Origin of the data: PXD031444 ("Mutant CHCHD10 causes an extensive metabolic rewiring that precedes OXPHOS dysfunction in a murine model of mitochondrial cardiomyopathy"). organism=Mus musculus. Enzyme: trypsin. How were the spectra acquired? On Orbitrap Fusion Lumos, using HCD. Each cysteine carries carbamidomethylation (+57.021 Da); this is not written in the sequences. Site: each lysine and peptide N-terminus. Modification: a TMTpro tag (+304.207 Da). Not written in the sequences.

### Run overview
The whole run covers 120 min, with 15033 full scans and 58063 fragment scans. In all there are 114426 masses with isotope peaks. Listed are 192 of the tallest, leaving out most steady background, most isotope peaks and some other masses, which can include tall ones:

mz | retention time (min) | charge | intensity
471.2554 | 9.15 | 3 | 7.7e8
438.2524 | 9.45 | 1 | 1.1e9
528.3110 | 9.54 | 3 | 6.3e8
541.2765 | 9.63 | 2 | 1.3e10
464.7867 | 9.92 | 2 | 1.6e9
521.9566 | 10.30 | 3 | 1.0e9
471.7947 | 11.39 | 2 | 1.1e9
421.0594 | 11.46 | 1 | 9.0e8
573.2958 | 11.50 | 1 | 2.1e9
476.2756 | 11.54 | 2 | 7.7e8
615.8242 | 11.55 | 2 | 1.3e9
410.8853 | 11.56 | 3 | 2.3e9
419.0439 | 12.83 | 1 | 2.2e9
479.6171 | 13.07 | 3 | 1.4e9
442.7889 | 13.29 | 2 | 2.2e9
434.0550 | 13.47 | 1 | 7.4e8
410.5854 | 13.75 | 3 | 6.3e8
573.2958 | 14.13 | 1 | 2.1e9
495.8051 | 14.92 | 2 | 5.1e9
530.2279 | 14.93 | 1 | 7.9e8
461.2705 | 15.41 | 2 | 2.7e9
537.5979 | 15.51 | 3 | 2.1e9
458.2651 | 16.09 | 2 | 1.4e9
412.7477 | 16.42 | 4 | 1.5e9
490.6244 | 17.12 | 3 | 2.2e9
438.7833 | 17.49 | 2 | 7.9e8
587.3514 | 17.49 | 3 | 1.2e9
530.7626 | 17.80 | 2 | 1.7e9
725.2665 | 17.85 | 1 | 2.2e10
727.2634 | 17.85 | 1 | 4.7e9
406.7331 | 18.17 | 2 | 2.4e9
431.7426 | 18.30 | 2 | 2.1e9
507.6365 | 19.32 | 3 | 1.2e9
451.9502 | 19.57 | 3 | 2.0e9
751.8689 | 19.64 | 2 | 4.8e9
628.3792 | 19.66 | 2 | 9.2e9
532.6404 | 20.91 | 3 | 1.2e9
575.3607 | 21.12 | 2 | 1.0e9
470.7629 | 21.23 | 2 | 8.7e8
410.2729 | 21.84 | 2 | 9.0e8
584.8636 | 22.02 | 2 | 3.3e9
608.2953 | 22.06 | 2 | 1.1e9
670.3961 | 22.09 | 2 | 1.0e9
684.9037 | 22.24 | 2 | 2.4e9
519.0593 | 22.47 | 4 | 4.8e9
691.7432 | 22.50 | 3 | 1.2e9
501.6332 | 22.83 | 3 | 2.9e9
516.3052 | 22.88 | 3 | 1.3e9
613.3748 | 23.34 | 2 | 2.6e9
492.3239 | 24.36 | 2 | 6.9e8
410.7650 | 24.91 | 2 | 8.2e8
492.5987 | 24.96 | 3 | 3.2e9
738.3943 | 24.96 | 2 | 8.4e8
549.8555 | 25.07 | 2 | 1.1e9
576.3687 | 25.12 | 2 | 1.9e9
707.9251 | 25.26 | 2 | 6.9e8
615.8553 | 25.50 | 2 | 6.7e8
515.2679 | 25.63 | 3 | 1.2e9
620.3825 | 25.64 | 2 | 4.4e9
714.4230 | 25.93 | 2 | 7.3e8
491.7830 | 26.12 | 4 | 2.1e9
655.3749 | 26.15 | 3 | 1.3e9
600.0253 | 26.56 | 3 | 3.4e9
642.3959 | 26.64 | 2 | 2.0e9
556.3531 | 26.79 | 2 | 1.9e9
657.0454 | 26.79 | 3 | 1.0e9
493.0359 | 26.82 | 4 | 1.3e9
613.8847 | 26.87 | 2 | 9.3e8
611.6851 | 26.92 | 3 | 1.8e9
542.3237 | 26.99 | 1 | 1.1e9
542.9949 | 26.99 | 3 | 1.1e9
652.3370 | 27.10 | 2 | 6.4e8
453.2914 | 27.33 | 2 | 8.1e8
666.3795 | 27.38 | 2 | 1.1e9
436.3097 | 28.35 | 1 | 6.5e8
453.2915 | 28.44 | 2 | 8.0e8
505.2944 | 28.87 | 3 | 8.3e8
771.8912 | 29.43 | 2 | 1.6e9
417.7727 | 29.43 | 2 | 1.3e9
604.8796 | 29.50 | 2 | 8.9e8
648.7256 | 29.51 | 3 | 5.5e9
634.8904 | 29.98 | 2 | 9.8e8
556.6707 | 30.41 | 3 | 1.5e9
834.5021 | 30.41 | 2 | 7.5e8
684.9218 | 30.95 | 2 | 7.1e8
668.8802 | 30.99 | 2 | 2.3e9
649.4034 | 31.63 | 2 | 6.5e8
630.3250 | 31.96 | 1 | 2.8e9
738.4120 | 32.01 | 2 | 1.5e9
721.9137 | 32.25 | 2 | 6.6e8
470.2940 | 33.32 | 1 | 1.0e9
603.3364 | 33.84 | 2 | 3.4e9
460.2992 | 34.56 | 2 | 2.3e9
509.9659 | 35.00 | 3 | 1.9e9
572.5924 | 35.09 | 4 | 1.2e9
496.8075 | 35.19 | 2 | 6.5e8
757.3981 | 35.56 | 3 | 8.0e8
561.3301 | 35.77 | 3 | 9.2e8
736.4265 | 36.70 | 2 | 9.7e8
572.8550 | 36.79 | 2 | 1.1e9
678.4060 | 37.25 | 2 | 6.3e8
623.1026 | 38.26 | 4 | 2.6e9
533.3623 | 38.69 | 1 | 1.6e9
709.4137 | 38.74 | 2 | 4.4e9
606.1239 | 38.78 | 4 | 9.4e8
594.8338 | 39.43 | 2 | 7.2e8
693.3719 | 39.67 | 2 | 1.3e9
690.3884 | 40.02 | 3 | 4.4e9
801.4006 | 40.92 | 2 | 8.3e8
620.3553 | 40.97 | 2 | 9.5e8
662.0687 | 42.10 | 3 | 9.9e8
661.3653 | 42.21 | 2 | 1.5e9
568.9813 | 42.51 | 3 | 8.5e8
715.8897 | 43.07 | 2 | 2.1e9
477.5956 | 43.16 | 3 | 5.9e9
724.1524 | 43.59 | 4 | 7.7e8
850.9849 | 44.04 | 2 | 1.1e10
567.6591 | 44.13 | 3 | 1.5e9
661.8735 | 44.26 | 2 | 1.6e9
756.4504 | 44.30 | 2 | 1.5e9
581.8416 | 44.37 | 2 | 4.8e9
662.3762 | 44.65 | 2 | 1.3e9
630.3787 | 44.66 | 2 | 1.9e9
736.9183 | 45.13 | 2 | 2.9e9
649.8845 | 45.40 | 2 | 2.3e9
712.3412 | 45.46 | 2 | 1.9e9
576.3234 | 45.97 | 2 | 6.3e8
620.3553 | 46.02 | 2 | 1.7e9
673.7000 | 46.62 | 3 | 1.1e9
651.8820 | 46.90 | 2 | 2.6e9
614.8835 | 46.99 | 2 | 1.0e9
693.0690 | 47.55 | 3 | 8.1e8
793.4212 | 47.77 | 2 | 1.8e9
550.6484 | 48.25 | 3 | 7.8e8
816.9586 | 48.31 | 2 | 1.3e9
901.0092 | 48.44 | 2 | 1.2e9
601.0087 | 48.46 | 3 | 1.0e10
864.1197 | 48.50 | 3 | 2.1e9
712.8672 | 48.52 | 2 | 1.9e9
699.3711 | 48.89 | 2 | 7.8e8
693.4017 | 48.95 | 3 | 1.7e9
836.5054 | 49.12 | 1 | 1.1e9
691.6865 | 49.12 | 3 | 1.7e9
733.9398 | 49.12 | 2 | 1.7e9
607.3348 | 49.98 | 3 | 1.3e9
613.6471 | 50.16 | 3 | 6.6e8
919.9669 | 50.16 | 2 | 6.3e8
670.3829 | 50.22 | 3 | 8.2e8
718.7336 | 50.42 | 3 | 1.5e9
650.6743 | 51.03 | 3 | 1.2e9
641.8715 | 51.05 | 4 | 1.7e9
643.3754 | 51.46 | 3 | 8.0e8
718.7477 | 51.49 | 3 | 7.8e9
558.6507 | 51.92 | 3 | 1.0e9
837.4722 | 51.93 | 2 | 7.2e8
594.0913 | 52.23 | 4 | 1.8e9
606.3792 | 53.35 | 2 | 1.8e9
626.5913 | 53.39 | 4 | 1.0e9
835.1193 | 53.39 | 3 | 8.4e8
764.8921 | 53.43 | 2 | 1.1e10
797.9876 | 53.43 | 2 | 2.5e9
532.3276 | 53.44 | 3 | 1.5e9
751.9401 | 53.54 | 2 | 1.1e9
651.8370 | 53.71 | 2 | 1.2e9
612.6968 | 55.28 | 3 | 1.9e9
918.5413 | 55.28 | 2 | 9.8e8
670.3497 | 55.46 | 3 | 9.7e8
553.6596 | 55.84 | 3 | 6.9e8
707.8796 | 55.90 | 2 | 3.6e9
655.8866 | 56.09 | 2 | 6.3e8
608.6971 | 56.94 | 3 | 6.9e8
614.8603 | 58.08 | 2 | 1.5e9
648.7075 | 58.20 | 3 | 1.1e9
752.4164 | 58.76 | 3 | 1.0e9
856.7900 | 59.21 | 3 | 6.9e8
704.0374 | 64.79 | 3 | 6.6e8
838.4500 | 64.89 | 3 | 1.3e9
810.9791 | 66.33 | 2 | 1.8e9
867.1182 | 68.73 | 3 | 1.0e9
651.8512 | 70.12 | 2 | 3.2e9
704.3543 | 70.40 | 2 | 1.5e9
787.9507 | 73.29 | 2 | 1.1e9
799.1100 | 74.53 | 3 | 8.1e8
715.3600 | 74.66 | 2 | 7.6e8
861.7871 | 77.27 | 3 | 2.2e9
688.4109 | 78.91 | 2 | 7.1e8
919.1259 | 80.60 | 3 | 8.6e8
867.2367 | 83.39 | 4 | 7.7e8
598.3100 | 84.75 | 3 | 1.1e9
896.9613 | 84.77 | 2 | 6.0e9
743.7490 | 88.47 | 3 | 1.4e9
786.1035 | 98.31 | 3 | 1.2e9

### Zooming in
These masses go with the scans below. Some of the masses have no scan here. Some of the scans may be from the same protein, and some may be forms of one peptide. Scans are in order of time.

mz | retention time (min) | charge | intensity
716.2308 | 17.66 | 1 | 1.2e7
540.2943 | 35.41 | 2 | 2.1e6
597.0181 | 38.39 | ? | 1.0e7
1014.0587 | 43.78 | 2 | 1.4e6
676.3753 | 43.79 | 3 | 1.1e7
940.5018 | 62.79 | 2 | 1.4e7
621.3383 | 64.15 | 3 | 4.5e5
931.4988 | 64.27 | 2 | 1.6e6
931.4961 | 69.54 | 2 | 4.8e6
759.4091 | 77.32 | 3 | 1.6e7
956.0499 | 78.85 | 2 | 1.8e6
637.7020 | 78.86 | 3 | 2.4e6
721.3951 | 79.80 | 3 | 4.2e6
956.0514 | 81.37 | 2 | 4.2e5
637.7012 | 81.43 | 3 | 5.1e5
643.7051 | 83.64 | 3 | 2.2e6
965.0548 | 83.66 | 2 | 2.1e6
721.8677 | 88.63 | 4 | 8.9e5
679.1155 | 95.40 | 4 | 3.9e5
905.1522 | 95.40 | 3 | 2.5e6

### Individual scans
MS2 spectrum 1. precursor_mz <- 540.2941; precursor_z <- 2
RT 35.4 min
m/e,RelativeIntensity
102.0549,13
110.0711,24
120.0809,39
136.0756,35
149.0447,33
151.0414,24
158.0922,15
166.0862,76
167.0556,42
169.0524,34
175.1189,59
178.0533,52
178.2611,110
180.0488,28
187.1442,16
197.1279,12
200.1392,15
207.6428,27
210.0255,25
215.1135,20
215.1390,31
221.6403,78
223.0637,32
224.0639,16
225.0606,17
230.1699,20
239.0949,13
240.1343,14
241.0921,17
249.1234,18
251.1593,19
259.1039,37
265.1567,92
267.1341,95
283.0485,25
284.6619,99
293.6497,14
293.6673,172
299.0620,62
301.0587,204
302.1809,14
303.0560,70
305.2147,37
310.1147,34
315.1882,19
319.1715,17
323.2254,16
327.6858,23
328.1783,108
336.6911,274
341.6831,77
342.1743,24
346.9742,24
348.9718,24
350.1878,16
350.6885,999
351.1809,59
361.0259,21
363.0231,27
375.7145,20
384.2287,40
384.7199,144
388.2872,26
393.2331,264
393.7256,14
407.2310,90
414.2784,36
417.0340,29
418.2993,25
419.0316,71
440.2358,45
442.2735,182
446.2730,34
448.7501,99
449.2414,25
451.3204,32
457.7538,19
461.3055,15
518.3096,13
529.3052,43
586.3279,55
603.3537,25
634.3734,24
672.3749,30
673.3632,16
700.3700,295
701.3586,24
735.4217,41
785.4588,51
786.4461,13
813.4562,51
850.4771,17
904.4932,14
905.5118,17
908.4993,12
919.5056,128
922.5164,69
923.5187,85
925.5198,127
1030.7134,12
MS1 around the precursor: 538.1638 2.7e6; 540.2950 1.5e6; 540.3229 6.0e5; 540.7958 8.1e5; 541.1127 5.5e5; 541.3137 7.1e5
Proposed sequence: HSGNITF
Confidence: 0.95
From: Large ribosomal subunit protein uL11 (Rpl12, P35979)
Peak identities: y_1 166.09, y_2 267.13, b_1 442.27, b_2 529.31, b_3 586.33, b_4 700.37, b_4(2+) 350.69, b_5 813.46, b_5(2+) 407.23, b_6(2+) 457.75, y_2-18 249.12, b_4-18(2+) 341.68, b_4-17(2+) 342.17, b_6-18(2+) 448.75, b_6-17(2+) 449.24, a_1 414.28, a_4 672.37, a_5 785.46, int SGN-18 241.09, int SGN 259.10, Imm-H 110.07, Imm-F 120.08, cleaved tag 305.21

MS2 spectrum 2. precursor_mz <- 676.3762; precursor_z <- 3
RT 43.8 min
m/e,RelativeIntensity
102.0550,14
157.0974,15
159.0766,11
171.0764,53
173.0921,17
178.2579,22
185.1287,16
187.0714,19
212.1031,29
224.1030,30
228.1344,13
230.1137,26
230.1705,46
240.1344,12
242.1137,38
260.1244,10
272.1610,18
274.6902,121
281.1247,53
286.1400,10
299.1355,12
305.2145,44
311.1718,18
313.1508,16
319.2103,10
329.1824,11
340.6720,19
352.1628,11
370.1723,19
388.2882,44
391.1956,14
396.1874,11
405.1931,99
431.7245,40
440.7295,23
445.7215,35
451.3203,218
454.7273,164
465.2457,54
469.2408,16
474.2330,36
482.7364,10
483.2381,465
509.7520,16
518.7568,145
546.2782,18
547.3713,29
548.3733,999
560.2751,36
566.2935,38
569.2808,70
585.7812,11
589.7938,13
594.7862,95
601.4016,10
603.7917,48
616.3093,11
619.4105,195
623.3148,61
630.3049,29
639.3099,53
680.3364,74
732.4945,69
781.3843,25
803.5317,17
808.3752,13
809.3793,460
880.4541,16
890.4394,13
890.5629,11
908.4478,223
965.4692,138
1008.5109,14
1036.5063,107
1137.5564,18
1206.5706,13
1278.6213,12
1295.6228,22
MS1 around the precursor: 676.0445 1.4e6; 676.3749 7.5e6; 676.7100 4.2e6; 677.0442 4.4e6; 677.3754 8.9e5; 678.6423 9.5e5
Proposed sequence: CTGGEVGATSALAPK
Confidence: 0.99
From: Large ribosomal subunit protein uL11 (Rpl12, P35979)
Peak identities: y_1 451.32, y_2 548.37, y_2(2+) 274.69, y_3 619.41, y_4 732.49, y_5 803.53, y_6 890.56, b_1 465.25, b_2 566.29, b_3 623.31, b_4 680.34, b_5 809.38, b_6 908.45, b_7 965.47, b_8 1036.51, b_9 1137.56, b_11 1295.62, y_3-18 601.40, b_6-18 890.44, b_10-18 1206.57, a_5 781.38, a_6 880.45, a_8 1008.51, int VG 157.10, int TG 159.08, int AT 173.09, int AL 185.13, int GE 187.07, int GAT-18 212.10, int VGA 228.13, int GAT 230.11, int ATS-18 242.11, int ATS 260.12, int SAL 272.16, int GEV 286.14, int VGAT 329.18, Imm-E 102.06, cleaved tag 305.21

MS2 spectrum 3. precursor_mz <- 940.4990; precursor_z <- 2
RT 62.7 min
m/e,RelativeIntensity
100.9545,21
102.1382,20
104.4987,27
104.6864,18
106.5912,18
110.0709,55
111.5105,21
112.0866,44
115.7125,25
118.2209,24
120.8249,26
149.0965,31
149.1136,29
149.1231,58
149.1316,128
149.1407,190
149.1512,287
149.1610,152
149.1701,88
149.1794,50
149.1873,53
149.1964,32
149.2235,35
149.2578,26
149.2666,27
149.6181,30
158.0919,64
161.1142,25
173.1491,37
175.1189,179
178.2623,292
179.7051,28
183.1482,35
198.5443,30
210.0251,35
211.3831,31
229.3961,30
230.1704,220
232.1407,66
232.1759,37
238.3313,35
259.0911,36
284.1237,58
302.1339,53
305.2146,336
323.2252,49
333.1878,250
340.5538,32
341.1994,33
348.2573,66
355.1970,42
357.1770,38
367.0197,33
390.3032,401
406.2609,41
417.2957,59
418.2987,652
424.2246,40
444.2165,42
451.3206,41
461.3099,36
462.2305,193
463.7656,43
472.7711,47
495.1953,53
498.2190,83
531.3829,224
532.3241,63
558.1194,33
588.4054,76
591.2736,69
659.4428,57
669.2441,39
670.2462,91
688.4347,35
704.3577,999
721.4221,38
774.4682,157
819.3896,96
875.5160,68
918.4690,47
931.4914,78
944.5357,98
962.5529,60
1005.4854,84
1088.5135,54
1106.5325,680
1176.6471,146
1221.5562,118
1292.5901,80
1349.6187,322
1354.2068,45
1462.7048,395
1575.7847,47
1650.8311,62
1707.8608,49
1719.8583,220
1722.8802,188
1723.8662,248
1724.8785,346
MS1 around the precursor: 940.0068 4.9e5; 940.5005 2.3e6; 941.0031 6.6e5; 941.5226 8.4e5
Proposed sequence: ILGADTSVDLEETGR
Confidence: 0.99
From: ATP synthase F(1) complex subunit alpha, mitochondrial (Atp5f1a, Q03265)
Peak identities: y_1 175.12, y_2 232.14, y_3 333.19, y_4 462.23, y_5 591.27, y_6 704.36, y_7 819.39, y_9 1005.49, y_10 1106.53, y_11 1221.56, y_12 1292.59, y_13 1349.62, y_14 1462.70, b_1 418.30, b_2 531.38, b_3 588.41, b_4 659.44, b_5 774.47, b_6 875.52, b_7 962.55, b_9 1176.65, y_1-17 158.09, y_4-18 444.22, y_10-18 1088.51, b_7-18 944.54, a_1 390.30, precursor-18(2+) 931.49, int EE 259.09, int SVD-18 284.12, int SVD 302.13, int LGAD 357.18, Imm-R-17 112.09, cleaved tag 305.21

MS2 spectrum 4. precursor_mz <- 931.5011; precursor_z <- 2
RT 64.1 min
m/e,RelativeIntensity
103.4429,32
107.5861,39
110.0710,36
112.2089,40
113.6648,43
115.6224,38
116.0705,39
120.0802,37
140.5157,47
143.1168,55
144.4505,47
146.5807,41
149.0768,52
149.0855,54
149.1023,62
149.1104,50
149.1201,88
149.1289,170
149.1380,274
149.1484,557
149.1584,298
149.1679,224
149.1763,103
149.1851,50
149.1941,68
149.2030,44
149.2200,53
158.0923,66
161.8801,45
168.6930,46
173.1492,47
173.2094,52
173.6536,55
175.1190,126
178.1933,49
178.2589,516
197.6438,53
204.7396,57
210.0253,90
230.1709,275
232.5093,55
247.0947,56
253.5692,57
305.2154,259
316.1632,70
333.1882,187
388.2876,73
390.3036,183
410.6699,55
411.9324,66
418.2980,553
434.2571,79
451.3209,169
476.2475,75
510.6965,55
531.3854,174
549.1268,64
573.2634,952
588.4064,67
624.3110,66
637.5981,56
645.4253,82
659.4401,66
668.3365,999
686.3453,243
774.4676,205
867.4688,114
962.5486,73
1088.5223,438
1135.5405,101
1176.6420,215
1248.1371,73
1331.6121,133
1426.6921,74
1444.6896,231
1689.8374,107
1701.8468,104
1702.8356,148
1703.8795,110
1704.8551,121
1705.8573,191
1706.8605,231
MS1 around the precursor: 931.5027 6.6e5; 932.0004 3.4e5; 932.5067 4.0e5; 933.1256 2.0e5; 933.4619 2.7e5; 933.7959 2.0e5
Proposed sequence: ILGADTSVDLE[-18.0106]ETGR
Confidence: 0.45
Other contenders: ILGADTSVDLEE[-18.0106]TGR - 0.45
From: ATP synthase F(1) complex subunit alpha, mitochondrial (Atp5f1a, Q03265)
Peak identities (best match): y_1 175.12, y_3 333.19, y_5 573.26, y_6 686.35, y_10 1088.52, y_13 1331.61, y_14 1444.69, b_1 418.30, b_2 531.39, b_3 588.41, b_4 659.44, b_5 774.47, b_7 962.55, b_9 1176.64, y_1-17 158.09, y_3-17 316.16, y_6-18 668.34, y_14-18 1426.69, a_1 390.30, cleaved tag 305.22

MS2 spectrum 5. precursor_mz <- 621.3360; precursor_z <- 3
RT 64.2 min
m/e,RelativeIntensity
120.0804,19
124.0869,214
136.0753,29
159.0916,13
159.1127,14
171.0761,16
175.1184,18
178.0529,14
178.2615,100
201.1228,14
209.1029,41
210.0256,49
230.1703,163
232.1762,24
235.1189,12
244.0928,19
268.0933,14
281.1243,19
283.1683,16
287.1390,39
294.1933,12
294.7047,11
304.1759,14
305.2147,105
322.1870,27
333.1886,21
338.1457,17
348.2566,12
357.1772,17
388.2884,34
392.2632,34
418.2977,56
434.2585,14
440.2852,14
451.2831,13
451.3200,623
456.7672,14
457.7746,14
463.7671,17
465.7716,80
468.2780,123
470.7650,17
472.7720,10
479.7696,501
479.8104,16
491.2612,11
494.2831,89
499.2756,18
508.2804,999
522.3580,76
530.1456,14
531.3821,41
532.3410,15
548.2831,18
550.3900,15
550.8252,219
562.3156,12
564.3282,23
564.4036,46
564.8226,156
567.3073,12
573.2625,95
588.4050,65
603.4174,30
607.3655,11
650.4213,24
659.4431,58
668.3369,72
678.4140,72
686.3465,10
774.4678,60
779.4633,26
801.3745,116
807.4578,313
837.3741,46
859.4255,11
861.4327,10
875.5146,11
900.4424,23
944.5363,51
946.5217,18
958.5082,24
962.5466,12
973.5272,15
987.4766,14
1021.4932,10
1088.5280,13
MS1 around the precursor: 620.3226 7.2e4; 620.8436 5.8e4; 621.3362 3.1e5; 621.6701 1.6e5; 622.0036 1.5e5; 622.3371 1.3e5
Proposed sequence: ILGADTSVDLE[-18.0106]ETGR
Confidence: 0.20
Other contenders: ILGADTSVDLEE[-18.0106]TGR - 0.20; something unlisted - 0.60
From: ATP synthase F(1) complex subunit alpha, mitochondrial (Atp5f1a, Q03265), if the peptide is right
Peak identities (best match): y_1 175.12, y_3 333.19, y_5 573.26, y_6 686.35, y_7 801.37, y_8 900.44, y_9 987.48, y_10 1088.53, b_1 418.30, b_2 531.38, b_3 588.41, b_4 659.44, b_5 774.47, b_6 875.51, b_7 962.55, y_6-18 668.34, b_7-18 944.54, cleaved tag 305.21

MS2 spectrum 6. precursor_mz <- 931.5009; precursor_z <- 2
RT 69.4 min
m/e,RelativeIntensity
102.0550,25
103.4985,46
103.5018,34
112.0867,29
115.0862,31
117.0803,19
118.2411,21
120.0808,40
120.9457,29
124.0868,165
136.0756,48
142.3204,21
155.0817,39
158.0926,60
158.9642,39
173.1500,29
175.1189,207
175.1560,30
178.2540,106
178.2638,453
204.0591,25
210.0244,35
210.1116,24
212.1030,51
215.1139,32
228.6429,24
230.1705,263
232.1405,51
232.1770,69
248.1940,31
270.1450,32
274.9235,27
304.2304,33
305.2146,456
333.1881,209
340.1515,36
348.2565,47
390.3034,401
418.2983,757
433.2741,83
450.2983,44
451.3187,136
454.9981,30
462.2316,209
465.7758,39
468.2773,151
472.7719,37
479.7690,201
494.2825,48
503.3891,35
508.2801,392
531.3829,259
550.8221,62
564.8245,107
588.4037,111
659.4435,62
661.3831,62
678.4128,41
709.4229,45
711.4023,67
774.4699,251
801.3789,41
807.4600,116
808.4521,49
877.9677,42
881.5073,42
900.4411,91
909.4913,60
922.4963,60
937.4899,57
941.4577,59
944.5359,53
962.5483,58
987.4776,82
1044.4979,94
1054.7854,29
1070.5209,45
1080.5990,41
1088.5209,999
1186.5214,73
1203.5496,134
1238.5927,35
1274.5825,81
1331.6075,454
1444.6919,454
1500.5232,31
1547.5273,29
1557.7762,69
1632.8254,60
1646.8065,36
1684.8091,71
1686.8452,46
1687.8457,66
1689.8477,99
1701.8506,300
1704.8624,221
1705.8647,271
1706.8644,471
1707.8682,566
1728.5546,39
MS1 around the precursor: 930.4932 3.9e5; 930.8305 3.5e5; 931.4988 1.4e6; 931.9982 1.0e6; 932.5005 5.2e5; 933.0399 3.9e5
Compared with scan 3, the neutral mass is about 18.00 Da lighter. The peaks in common include that scan's b_3, b_4, b_5, b_7, y_1, y_2, y_3 and y_4. Moved by the same mass: that scan's y_7 to 801.38, y_9 to 987.48, y_10 to 1088.52, y_11 to 1203.55, y_12 to 1274.58.
Proposed sequence: ILGADTSVD[-18.0106]LEETGR
Confidence: 0.55
Other contenders: ILGADTSVDLE[-18.0106]ETGR - 0.30
From: ATP synthase F(1) complex subunit alpha, mitochondrial (Atp5f1a, Q03265)
Peak identities (best match): y_1 175.12, y_2 232.14, y_3 333.19, y_4 462.23, y_7 801.38, y_8 900.44, y_9 987.48, y_10 1088.52, y_11 1203.55, y_12 1274.58, y_13 1331.61, y_14 1444.69, b_1 418.30, b_2 531.38, b_3 588.40, b_4 659.44, b_5 774.47, b_7 962.55, y_1-17 158.09, y_2-17 215.11, y_10-18 1070.52, y_11-17 1186.52, b_7-18 944.54, a_1 390.30, a_2 503.39, precursor-18(2+) 922.50, int D[-18.0106]LE 340.15, Imm-E 102.06, Imm-R-17 112.09, cleaved tag 305.21

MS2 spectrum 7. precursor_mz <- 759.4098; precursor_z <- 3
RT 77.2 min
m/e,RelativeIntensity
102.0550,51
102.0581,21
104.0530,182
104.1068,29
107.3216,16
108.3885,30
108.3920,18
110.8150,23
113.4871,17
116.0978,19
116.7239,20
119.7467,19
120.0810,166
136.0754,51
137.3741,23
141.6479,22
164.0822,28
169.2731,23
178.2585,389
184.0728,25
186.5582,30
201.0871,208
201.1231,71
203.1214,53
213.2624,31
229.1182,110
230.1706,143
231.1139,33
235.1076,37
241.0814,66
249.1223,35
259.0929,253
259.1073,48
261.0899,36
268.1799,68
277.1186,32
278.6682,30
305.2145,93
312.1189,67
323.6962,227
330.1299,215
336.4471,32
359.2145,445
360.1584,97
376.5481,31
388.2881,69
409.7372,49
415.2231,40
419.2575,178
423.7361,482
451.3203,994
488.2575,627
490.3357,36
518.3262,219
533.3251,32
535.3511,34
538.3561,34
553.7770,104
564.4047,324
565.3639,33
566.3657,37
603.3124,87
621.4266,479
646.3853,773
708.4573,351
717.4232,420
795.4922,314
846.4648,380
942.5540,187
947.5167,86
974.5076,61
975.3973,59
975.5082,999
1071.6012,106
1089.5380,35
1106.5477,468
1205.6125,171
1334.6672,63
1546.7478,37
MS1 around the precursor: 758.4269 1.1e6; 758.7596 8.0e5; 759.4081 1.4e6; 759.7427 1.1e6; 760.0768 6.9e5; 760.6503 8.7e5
Proposed sequence: NVQAEEMVEFSSGLK
Confidence: 0.99
From: ATP synthase F(1) complex subunit alpha, mitochondrial (Atp5f1a, Q03265)
Peak identities: y_1 451.32, y_2 564.40, y_3 621.43, y_4 708.46, y_5 795.49, y_6 942.55, y_7 1071.60, b_1 419.26, b_2 518.33, b_3 646.39, b_4 717.42, b_5 846.46, b_6 975.51, b_7 1106.55, b_8 1205.61, b_9 1334.67, a_2 490.34, a_6 947.52, int AE 201.09, int VE-28 201.12, int VE 229.12, int FS 235.11, int EE-18 241.08, int EF-28 249.12, int EE 259.09, int EF-18 259.11, int EM 261.09, int EF 277.12, int AEE-18 312.12, int AEE 330.13, int EMV 360.16, Imm-E 102.06, Imm-M 104.05, Imm-F 120.08, cleaved tag 305.21

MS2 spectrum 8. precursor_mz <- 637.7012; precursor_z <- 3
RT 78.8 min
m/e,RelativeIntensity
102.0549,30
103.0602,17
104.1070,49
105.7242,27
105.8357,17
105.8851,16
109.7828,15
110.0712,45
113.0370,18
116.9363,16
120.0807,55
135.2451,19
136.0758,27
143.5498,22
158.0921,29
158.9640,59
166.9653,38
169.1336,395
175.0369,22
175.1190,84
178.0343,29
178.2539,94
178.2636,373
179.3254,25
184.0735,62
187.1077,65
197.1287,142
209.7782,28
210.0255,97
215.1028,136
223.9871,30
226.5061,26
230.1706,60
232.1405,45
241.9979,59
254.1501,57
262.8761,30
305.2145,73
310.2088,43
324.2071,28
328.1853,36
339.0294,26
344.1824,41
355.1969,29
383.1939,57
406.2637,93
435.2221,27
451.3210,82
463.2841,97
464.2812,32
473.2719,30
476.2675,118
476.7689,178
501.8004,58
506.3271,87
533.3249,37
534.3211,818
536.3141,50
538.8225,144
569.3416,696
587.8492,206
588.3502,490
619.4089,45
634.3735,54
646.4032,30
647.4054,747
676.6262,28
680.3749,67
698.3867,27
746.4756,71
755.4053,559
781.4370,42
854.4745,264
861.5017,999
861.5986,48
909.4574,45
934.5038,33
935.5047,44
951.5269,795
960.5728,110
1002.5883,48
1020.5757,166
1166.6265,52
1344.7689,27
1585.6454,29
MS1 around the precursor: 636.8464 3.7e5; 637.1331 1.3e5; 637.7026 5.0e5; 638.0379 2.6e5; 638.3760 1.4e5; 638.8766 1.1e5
Proposed sequence: TGAIVDVPVGEE[-18.0106]LLGR
Confidence: 0.85
Other contenders: something unlisted - 0.15
From: ATP synthase F(1) complex subunit alpha, mitochondrial (Atp5f1a, Q03265)
Peak identities: y_1 175.12, y_2 232.14, y_5 569.34, y_6 698.39, y_7 755.41, y_8 854.47, y_9 951.53, y_9(2+) 476.27, b_1 406.26, b_2 463.28, b_3 534.32, b_4 647.41, b_5 746.48, b_6 861.50, b_7 960.57, y_1-17 158.09, y_6-18 680.37, y_9-17 934.50, a_3 506.33, a_4 619.41, int VP-28 169.13, int VD-28 187.11, int VP 197.13, int VD 215.10, int PVG 254.15, int IVD 328.19, int PVGE 383.19, Imm-E 102.05, cleaved tag 305.21

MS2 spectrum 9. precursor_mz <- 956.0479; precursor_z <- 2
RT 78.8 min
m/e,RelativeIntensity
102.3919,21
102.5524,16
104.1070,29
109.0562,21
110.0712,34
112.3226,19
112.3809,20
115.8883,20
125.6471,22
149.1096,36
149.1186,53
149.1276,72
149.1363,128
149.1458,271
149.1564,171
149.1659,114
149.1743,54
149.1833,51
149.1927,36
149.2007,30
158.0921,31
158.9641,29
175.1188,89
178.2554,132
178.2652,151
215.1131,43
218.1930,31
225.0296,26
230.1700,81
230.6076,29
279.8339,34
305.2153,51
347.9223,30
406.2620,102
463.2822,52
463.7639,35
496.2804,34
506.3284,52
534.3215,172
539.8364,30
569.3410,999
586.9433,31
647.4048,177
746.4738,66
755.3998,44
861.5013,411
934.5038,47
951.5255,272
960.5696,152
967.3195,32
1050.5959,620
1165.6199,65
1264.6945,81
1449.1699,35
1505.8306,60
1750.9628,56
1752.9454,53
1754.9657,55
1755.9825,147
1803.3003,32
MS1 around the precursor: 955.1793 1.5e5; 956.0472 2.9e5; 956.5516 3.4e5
Same neutral mass as scan 8, in a different charge state and at about the same time. The peaks in common include that scan's b_4, b_5, b_6, b_7, y_1, y_5, y_7 and y_9.
Proposed sequence: TGAIVDVPVGEE[-18.0106]LLGR
Confidence: 0.60
Other contenders: TGAIVDVPVGE[-18.0106]ELLGR - 0.30; something unlisted - 0.10
From: ATP synthase F(1) complex subunit alpha, mitochondrial (Atp5f1a, Q03265)
Peak identities (best match): y_1 175.12, y_5 569.34, y_7 755.40, y_9 951.53, y_10 1050.60, y_11 1165.62, y_12 1264.69, y_15 1505.83, b_1 406.26, b_2 463.28, b_3 534.32, b_4 647.40, b_5 746.47, b_6 861.50, b_7 960.57, y_1-17 158.09, y_2-17 215.11, y_9-17 934.50, a_3 506.33, cleaved tag 305.22

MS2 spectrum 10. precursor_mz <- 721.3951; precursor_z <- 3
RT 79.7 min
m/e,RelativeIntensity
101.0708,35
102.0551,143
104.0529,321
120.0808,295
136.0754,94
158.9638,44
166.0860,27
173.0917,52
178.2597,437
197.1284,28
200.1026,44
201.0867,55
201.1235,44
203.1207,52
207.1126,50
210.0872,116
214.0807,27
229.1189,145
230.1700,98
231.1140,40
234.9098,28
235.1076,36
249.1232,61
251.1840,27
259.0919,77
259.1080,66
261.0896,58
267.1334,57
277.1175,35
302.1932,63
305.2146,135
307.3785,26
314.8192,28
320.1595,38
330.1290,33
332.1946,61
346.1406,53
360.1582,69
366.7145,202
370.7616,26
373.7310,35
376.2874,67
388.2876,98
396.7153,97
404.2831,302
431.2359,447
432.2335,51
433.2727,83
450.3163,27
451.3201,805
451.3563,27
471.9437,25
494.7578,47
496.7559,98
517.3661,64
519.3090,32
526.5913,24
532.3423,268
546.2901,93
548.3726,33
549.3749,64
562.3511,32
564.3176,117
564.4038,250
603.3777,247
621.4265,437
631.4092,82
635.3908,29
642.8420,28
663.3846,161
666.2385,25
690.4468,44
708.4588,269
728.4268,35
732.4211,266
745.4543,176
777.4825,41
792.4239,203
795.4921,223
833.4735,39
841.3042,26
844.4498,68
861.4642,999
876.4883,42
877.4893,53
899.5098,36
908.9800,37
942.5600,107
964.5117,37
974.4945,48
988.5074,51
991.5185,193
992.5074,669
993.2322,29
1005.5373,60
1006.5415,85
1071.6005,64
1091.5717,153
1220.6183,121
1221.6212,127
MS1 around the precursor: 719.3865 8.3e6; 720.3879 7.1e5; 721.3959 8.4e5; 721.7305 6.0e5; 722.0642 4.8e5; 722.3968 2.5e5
Against scan 7, the neutral mass is about 114.04 Da lighter. The peaks in common include that scan's y_1, y_2, y_3, y_4, y_5, y_6 and y_7. Shifted by that mass: scan 7's b_2 to 404.28 (b_1 here), b_3 to 532.34 (b_2 here), b_4 to 603.38 (b_3 here), b_5 to 732.42 (b_4 here), b_6 to 861.46 (b_5 here).
Proposed sequence: VQAEEMVEFSSGLK
Confidence: 0.99
From: ATP synthase F(1) complex subunit alpha, mitochondrial (Atp5f1a, Q03265)
Peak identities: y_1 451.32, y_2 564.40, y_3 621.43, y_4 708.46, y_5 795.49, y_6 942.56, y_7 1071.60, b_1 404.28, b_2 532.34, b_3 603.38, b_4 732.42, b_5 861.46, b_6 992.51, b_7 1091.57, b_8 1220.62, y_4-18 690.45, y_5-18 777.48, y_9-17(2+) 642.84, b_6-18 974.49, a_1 376.29, a_5 833.47, a_6 964.51, int AE-28 173.09, int QA 200.10, int AE 201.09, int VE-28 201.12, int MV-28 203.12, int FS-28 207.11, int VE 229.12, int MV 231.11, int FS 235.11, int EF-28 249.12, int EE 259.09, int EF-18 259.11, int EM 261.09, int EF 277.12, int AEE 330.13, int EMV 360.16, Imm-Q 101.07, Imm-E 102.06, Imm-M 104.05, Imm-F 120.08, cleaved tag 305.21, b_8 iso1 1221.62

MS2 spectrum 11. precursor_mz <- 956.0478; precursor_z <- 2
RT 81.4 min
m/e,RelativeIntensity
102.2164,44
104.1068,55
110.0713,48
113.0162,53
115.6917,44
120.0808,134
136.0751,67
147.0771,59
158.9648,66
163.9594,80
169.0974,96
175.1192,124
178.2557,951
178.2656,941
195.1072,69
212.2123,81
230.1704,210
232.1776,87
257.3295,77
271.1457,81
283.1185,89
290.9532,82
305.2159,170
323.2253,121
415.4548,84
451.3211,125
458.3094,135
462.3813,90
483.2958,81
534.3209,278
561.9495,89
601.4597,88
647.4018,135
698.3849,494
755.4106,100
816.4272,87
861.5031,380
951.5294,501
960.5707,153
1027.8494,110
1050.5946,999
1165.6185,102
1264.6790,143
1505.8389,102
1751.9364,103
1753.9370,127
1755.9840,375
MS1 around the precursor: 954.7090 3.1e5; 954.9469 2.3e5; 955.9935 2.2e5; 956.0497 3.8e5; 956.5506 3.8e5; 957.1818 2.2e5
Proposed sequence: TGAIVDVPVGE[-18.0106]ELLGR
Confidence: 0.45
Other contenders: TGAIVDVPVGEE[-18.0106]LLGR - 0.45
From: ATP synthase F(1) complex subunit alpha, mitochondrial (Atp5f1a, Q03265)
Peak identities (best match): y_1 175.12, y_4 458.31, y_6 698.38, y_7 755.41, y_9 951.53, y_10 1050.59, y_11 1165.62, y_12 1264.68, y_15 1505.84, b_3 534.32, b_4 647.40, b_6 861.50, b_7 960.57, cleaved tag 305.22

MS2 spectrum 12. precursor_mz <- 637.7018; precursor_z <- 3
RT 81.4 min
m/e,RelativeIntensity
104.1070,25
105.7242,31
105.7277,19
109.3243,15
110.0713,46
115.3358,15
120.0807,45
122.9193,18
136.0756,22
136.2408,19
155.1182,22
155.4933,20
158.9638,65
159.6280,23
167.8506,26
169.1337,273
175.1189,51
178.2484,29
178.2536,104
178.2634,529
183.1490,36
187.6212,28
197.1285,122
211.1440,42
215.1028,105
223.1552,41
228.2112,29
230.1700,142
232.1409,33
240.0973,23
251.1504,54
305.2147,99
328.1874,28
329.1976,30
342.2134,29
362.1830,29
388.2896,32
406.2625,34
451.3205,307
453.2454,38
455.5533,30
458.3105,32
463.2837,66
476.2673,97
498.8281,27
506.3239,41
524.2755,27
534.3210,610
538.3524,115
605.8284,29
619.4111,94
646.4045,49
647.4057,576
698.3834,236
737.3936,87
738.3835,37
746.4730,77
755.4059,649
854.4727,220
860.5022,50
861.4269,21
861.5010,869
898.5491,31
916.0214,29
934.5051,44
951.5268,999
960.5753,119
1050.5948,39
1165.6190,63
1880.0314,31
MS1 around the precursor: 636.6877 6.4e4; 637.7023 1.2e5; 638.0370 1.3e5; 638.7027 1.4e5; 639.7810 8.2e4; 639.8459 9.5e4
Proposed sequence: TGAIVDVPVGE[-18.0106]ELLGR
Confidence: 0.45
Other contenders: TGAIVDVPVGEE[-18.0106]LLGR - 0.45
From: ATP synthase F(1) complex subunit alpha, mitochondrial (Atp5f1a, Q03265)
Peak identities (best match): y_1 175.12, y_2 232.14, y_4 458.31, y_6 698.38, y_7 755.41, y_8 854.47, y_9 951.53, y_9(2+) 476.27, y_10 1050.59, y_11 1165.62, b_1 406.26, b_2 463.28, b_3 534.32, b_4 647.41, b_5 746.47, b_6 861.50, b_7 960.58, y_7-18 737.39, y_7-17 738.38, y_9-17 934.51, a_3 506.32, a_4 619.41, int VP-28 169.13, int VP 197.13, int VD 215.10, int IVD 328.19, cleaved tag 305.21

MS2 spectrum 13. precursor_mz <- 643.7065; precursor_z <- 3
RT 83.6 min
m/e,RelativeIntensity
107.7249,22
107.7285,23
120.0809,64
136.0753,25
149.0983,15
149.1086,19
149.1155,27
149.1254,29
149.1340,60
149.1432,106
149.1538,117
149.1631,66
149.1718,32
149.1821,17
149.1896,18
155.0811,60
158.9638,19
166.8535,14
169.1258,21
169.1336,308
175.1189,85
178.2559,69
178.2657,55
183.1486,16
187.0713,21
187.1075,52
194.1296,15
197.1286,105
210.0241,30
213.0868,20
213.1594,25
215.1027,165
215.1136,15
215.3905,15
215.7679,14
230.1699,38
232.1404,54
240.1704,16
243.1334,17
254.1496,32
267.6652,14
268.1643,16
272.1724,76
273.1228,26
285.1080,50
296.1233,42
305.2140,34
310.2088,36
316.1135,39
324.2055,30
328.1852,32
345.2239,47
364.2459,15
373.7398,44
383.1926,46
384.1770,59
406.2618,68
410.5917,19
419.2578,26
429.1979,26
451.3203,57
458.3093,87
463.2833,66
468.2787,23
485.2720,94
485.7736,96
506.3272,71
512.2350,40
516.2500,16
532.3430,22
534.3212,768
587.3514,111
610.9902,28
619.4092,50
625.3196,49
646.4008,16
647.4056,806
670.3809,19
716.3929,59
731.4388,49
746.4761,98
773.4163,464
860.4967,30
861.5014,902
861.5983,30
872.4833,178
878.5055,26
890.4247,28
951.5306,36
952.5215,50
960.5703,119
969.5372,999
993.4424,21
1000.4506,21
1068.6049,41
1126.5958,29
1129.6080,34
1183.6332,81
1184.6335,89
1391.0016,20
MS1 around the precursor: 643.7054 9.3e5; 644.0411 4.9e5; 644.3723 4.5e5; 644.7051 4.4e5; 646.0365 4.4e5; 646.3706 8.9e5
Against scan 8, the neutral mass is about 18.02 Da heavier. The peaks in common include that scan's b_2, b_3, b_4, b_5, b_6, b_7, y_1 and y_2. Moved by the same mass: that scan's y_5 to 587.35, y_6 to 716.39, y_7 to 773.42, y_8 to 872.48, y_9 to 969.54.
Proposed sequence: TGAIVDVPVGEELLGR
Confidence: 0.99
From: ATP synthase F(1) complex subunit alpha, mitochondrial (Atp5f1a, Q03265)
Peak identities: y_1 175.12, y_2 232.14, y_3 345.22, y_4 458.31, y_5 587.35, y_6 716.39, y_7 773.42, y_8 872.48, y_9 969.54, y_9(2+) 485.27, y_10 1068.60, y_11 1183.63, b_1 406.26, b_2 463.28, b_3 534.32, b_4 647.41, b_5 746.48, b_6 861.50, b_7 960.57, y_2-17 215.11, y_9-18 951.53, a_3 506.33, a_4 619.41, int VP-28 169.13, int GE 187.07, int VD-28 187.11, int VP 197.13, int IV 213.16, int VD 215.10, int EL 243.13, int PVG 254.15, int GEE 316.11, int IVD 328.19, int PVGE 383.19, int GEEL 429.20, int PVGEE 512.24, int PVGEEL 625.32, cleaved tag 305.21, y_9(2+) iso1 485.77, y_11 iso1 1184.63

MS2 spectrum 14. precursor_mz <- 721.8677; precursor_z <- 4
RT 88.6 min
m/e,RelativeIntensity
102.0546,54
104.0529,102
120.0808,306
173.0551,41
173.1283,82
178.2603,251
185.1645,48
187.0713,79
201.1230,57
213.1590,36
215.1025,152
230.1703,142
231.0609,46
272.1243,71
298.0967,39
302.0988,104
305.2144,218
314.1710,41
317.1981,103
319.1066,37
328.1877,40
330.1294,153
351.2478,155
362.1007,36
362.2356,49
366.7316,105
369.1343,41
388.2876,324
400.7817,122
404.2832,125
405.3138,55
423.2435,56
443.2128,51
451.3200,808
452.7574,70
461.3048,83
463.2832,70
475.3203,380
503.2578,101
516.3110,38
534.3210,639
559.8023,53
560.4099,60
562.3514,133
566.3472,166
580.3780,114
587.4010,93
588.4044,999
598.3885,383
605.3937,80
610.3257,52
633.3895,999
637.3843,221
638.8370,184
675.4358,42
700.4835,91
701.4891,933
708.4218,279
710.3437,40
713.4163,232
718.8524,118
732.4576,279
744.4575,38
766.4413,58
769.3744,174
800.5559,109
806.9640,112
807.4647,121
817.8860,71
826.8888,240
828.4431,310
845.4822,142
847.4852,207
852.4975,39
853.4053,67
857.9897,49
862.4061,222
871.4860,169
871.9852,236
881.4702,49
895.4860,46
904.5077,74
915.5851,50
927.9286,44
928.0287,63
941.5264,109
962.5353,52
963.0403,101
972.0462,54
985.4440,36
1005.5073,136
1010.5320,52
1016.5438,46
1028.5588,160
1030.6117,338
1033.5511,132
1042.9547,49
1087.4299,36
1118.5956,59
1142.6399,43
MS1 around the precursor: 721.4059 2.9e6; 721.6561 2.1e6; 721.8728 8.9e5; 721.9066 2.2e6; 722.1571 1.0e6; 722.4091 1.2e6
Proposed sequence: VAILVDDMADTCGTICHAADK
Confidence: 0.99
From: Ribose-phosphate pyrophosphokinase 1 (Prps1, Q9D7G0) (or a close relative)
Peak identities: y_1 451.32, y_2 566.35, y_3 637.38, y_4 708.42, y_5 845.48, y_5(2+) 423.24, y_6 1005.51, y_6(2+) 503.26, y_7 1118.60, y_7(2+) 559.80, y_8(2+) 610.33, y_9(2+) 638.84, y_10(2+) 718.85, y_11(2+) 769.37, y_12(2+) 826.89, y_13(2+) 862.41, y_14(2+) 927.93, y_15(2+) 985.44, y_16(2+) 1042.95, b_1 404.28, b_2 475.32, b_3 588.40, b_4 701.49, b_5 800.56, b_6 915.59, b_7 1030.61, y_10-17(2+) 710.34, y_12-18(2+) 817.89, y_13-18(2+) 853.41, a_3 560.41, int LV-28 185.16, int AD 187.07, int LV 213.16, int VD 215.10, int DD 231.06, int CH 298.10, int TCG 319.11, int LVD 328.19, int VDD 330.13, int DDM 362.10, int CHA 369.13, int LVDD 443.21, Imm-M 104.05, cleaved tag 305.21

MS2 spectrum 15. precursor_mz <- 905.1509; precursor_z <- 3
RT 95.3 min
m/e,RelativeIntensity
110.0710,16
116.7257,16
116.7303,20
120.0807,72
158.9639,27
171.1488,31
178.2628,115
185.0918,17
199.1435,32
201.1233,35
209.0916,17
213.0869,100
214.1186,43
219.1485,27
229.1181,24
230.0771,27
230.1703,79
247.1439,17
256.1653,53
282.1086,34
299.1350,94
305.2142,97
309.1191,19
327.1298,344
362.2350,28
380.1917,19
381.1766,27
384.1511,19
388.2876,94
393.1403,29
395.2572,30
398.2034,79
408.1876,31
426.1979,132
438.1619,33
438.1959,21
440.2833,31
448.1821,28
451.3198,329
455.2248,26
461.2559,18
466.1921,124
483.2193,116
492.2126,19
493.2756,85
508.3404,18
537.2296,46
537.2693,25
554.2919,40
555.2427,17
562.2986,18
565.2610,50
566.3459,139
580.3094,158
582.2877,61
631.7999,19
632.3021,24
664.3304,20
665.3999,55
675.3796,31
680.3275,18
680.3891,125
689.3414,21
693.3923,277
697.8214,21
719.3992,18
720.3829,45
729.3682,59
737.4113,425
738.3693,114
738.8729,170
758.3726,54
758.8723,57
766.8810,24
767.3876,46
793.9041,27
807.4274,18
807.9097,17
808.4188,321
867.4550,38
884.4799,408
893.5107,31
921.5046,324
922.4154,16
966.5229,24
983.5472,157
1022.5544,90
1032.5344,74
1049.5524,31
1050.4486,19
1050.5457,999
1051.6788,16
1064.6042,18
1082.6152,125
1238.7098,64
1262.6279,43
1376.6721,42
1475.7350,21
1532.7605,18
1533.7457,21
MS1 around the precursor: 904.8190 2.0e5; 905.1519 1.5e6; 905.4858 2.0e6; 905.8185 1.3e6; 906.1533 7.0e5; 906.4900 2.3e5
Proposed sequence: GMSLN[+0.9840]LEPDNVGVVVFGNDK
Confidence: 0.99
From: ATP synthase F(1) complex subunit alpha, mitochondrial (Atp5f1a, Q03265)
Peak identities: y_1 451.32, y_2 566.35, y_3 680.39, y_4 737.41, y_5 884.48, y_6 983.55, y_7 1082.62, y_9 1238.71, b_1 362.24, b_2 493.28, b_3 580.31, b_4 693.39, b_5 808.42, b_6 921.50, b_7 1050.55, b_9 1262.63, b_10 1376.67, b_11 1475.74, b_12 1532.76, y_4-18 719.40, y_4-17 720.38, y_5-17 867.46, y_6-17 966.52, y_7-18 1064.60, b_3-18 562.30, b_4-18 675.38, b_7-18 1032.53, a_4 665.40, a_6 893.51, a_7 1022.55, int VV-28 171.15, int PD-28 185.09, int VV 199.14, int SL 201.12, int PD 213.09, int NV 214.12, int VF-28 219.15, int LN[+0.9840] 229.12, int DN 230.08, int VF 247.14, int VGV 256.17, int PDN 327.13, int PDNV 426.20, int PDNVG 483.22, int PDNVGV 582.29, Imm-F 120.08, cleaved tag 305.21

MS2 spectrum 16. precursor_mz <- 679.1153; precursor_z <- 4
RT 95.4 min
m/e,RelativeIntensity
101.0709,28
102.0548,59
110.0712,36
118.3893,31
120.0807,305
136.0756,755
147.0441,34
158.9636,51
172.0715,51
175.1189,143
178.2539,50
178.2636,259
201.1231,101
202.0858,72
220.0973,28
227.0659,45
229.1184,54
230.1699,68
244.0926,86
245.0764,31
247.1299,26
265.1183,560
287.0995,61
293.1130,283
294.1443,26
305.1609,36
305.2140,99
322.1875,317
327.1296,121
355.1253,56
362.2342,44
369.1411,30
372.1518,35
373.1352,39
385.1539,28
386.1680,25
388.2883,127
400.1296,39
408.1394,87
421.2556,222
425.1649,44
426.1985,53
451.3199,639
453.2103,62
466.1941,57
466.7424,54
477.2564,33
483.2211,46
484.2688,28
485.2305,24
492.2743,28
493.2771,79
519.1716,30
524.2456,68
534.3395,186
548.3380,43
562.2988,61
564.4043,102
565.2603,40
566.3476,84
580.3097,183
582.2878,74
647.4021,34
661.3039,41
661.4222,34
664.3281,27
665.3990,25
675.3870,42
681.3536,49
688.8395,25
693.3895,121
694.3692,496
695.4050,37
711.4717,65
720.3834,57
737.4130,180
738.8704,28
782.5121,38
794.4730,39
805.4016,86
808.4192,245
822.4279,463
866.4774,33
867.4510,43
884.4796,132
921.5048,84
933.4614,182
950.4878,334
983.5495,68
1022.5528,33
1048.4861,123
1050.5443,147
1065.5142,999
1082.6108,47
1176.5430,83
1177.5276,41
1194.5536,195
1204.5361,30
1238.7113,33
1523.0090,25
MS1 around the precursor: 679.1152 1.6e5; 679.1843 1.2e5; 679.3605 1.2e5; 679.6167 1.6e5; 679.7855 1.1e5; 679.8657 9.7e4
The same neutral mass as scan 15, in a different charge state and at about the same time. Shared peaks include that scan's b_7, y_1, y_2, y_4, y_5, y_6, y_7 and y_9.
Proposed sequence: GMSLN[+0.9840]LEPDNVGVVVFGNDK
Confidence: 0.99
From: ATP synthase F(1) complex subunit alpha, mitochondrial (Atp5f1a, Q03265)
Peak identities: y_1 451.32, y_2 566.35, y_4 737.41, y_5 884.48, y_6 983.55, y_6(2+) 492.27, y_7 1082.61, y_9 1238.71, b_1 362.23, b_2 493.28, b_3 580.31, b_4 693.39, b_5 808.42, b_6 921.50, b_7 1050.54, y_2-18 548.34, y_4-17 720.38, y_5-18 866.48, y_5-17 867.45, b_3-18 562.30, b_4-18 675.39, a_4 665.40, a_7 1022.55, int GND 287.10, int PDN 327.13, int DNVG 386.17, int PDNV 426.20, int PDNVG 483.22, int PDNVGV 582.29, Imm-E 102.05, Imm-F 120.08, cleaved tag 305.21

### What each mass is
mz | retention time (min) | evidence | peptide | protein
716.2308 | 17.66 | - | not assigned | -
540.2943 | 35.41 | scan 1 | HSGNITF | Rpl12
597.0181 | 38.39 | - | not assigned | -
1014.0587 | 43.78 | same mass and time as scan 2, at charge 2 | CTGGEVGATSALAPK | Rpl12
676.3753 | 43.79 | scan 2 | CTGGEVGATSALAPK | Rpl12
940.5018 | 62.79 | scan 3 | ILGADTSVDLEETGR | Atp5f1a
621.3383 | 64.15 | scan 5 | ILGADTSVDLE[-18.0106]ETGR (only a guess) | Atp5f1a, if the peptide is right
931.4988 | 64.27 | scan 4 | ILGADTSVDLE[-18.0106]ETGR (site uncertain) | Atp5f1a
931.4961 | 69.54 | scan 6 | ILGADTSVD[-18.0106]LEETGR (site uncertain) | Atp5f1a
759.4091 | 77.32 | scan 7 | NVQAEEMVEFSSGLK | Atp5f1a
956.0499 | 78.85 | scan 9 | TGAIVDVPVGEE[-18.0106]LLGR (site uncertain) | Atp5f1a
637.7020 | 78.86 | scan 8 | TGAIVDVPVGEE[-18.0106]LLGR | Atp5f1a
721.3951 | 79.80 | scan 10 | VQAEEMVEFSSGLK | Atp5f1a
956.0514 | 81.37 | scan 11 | TGAIVDVPVGE[-18.0106]ELLGR (site uncertain) | Atp5f1a
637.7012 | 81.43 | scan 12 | TGAIVDVPVGE[-18.0106]ELLGR (site uncertain) | Atp5f1a
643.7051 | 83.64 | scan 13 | TGAIVDVPVGEELLGR | Atp5f1a
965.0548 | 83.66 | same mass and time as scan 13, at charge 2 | TGAIVDVPVGEELLGR | Atp5f1a
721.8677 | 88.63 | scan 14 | VAILVDDMADTCGTICHAADK | Prps1 (or a close relative)
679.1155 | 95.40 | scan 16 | GMSLN[+0.9840]LEPDNVGVVVFGNDK | Atp5f1a
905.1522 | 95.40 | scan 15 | GMSLN[+0.9840]LEPDNVGVVVFGNDK | Atp5f1a

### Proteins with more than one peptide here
- Scans 1 and 2: 2 peptides of Large ribosomal subunit protein uL11 (Rpl12, P35979). These scans cover residues 17-31 and 100-106 of its 165 residues.
- Scans 3, 4, 6, 7, 8, 9, 10, 11, 12, 13, 15 and 16: 5 peptides of ATP synthase F(1) complex subunit alpha, mitochondrial (Atp5f1a, Q03265). These scans cover residues 59-73, 89-123 and 134-149 of its 553 residues. Scan 5 may belong here too.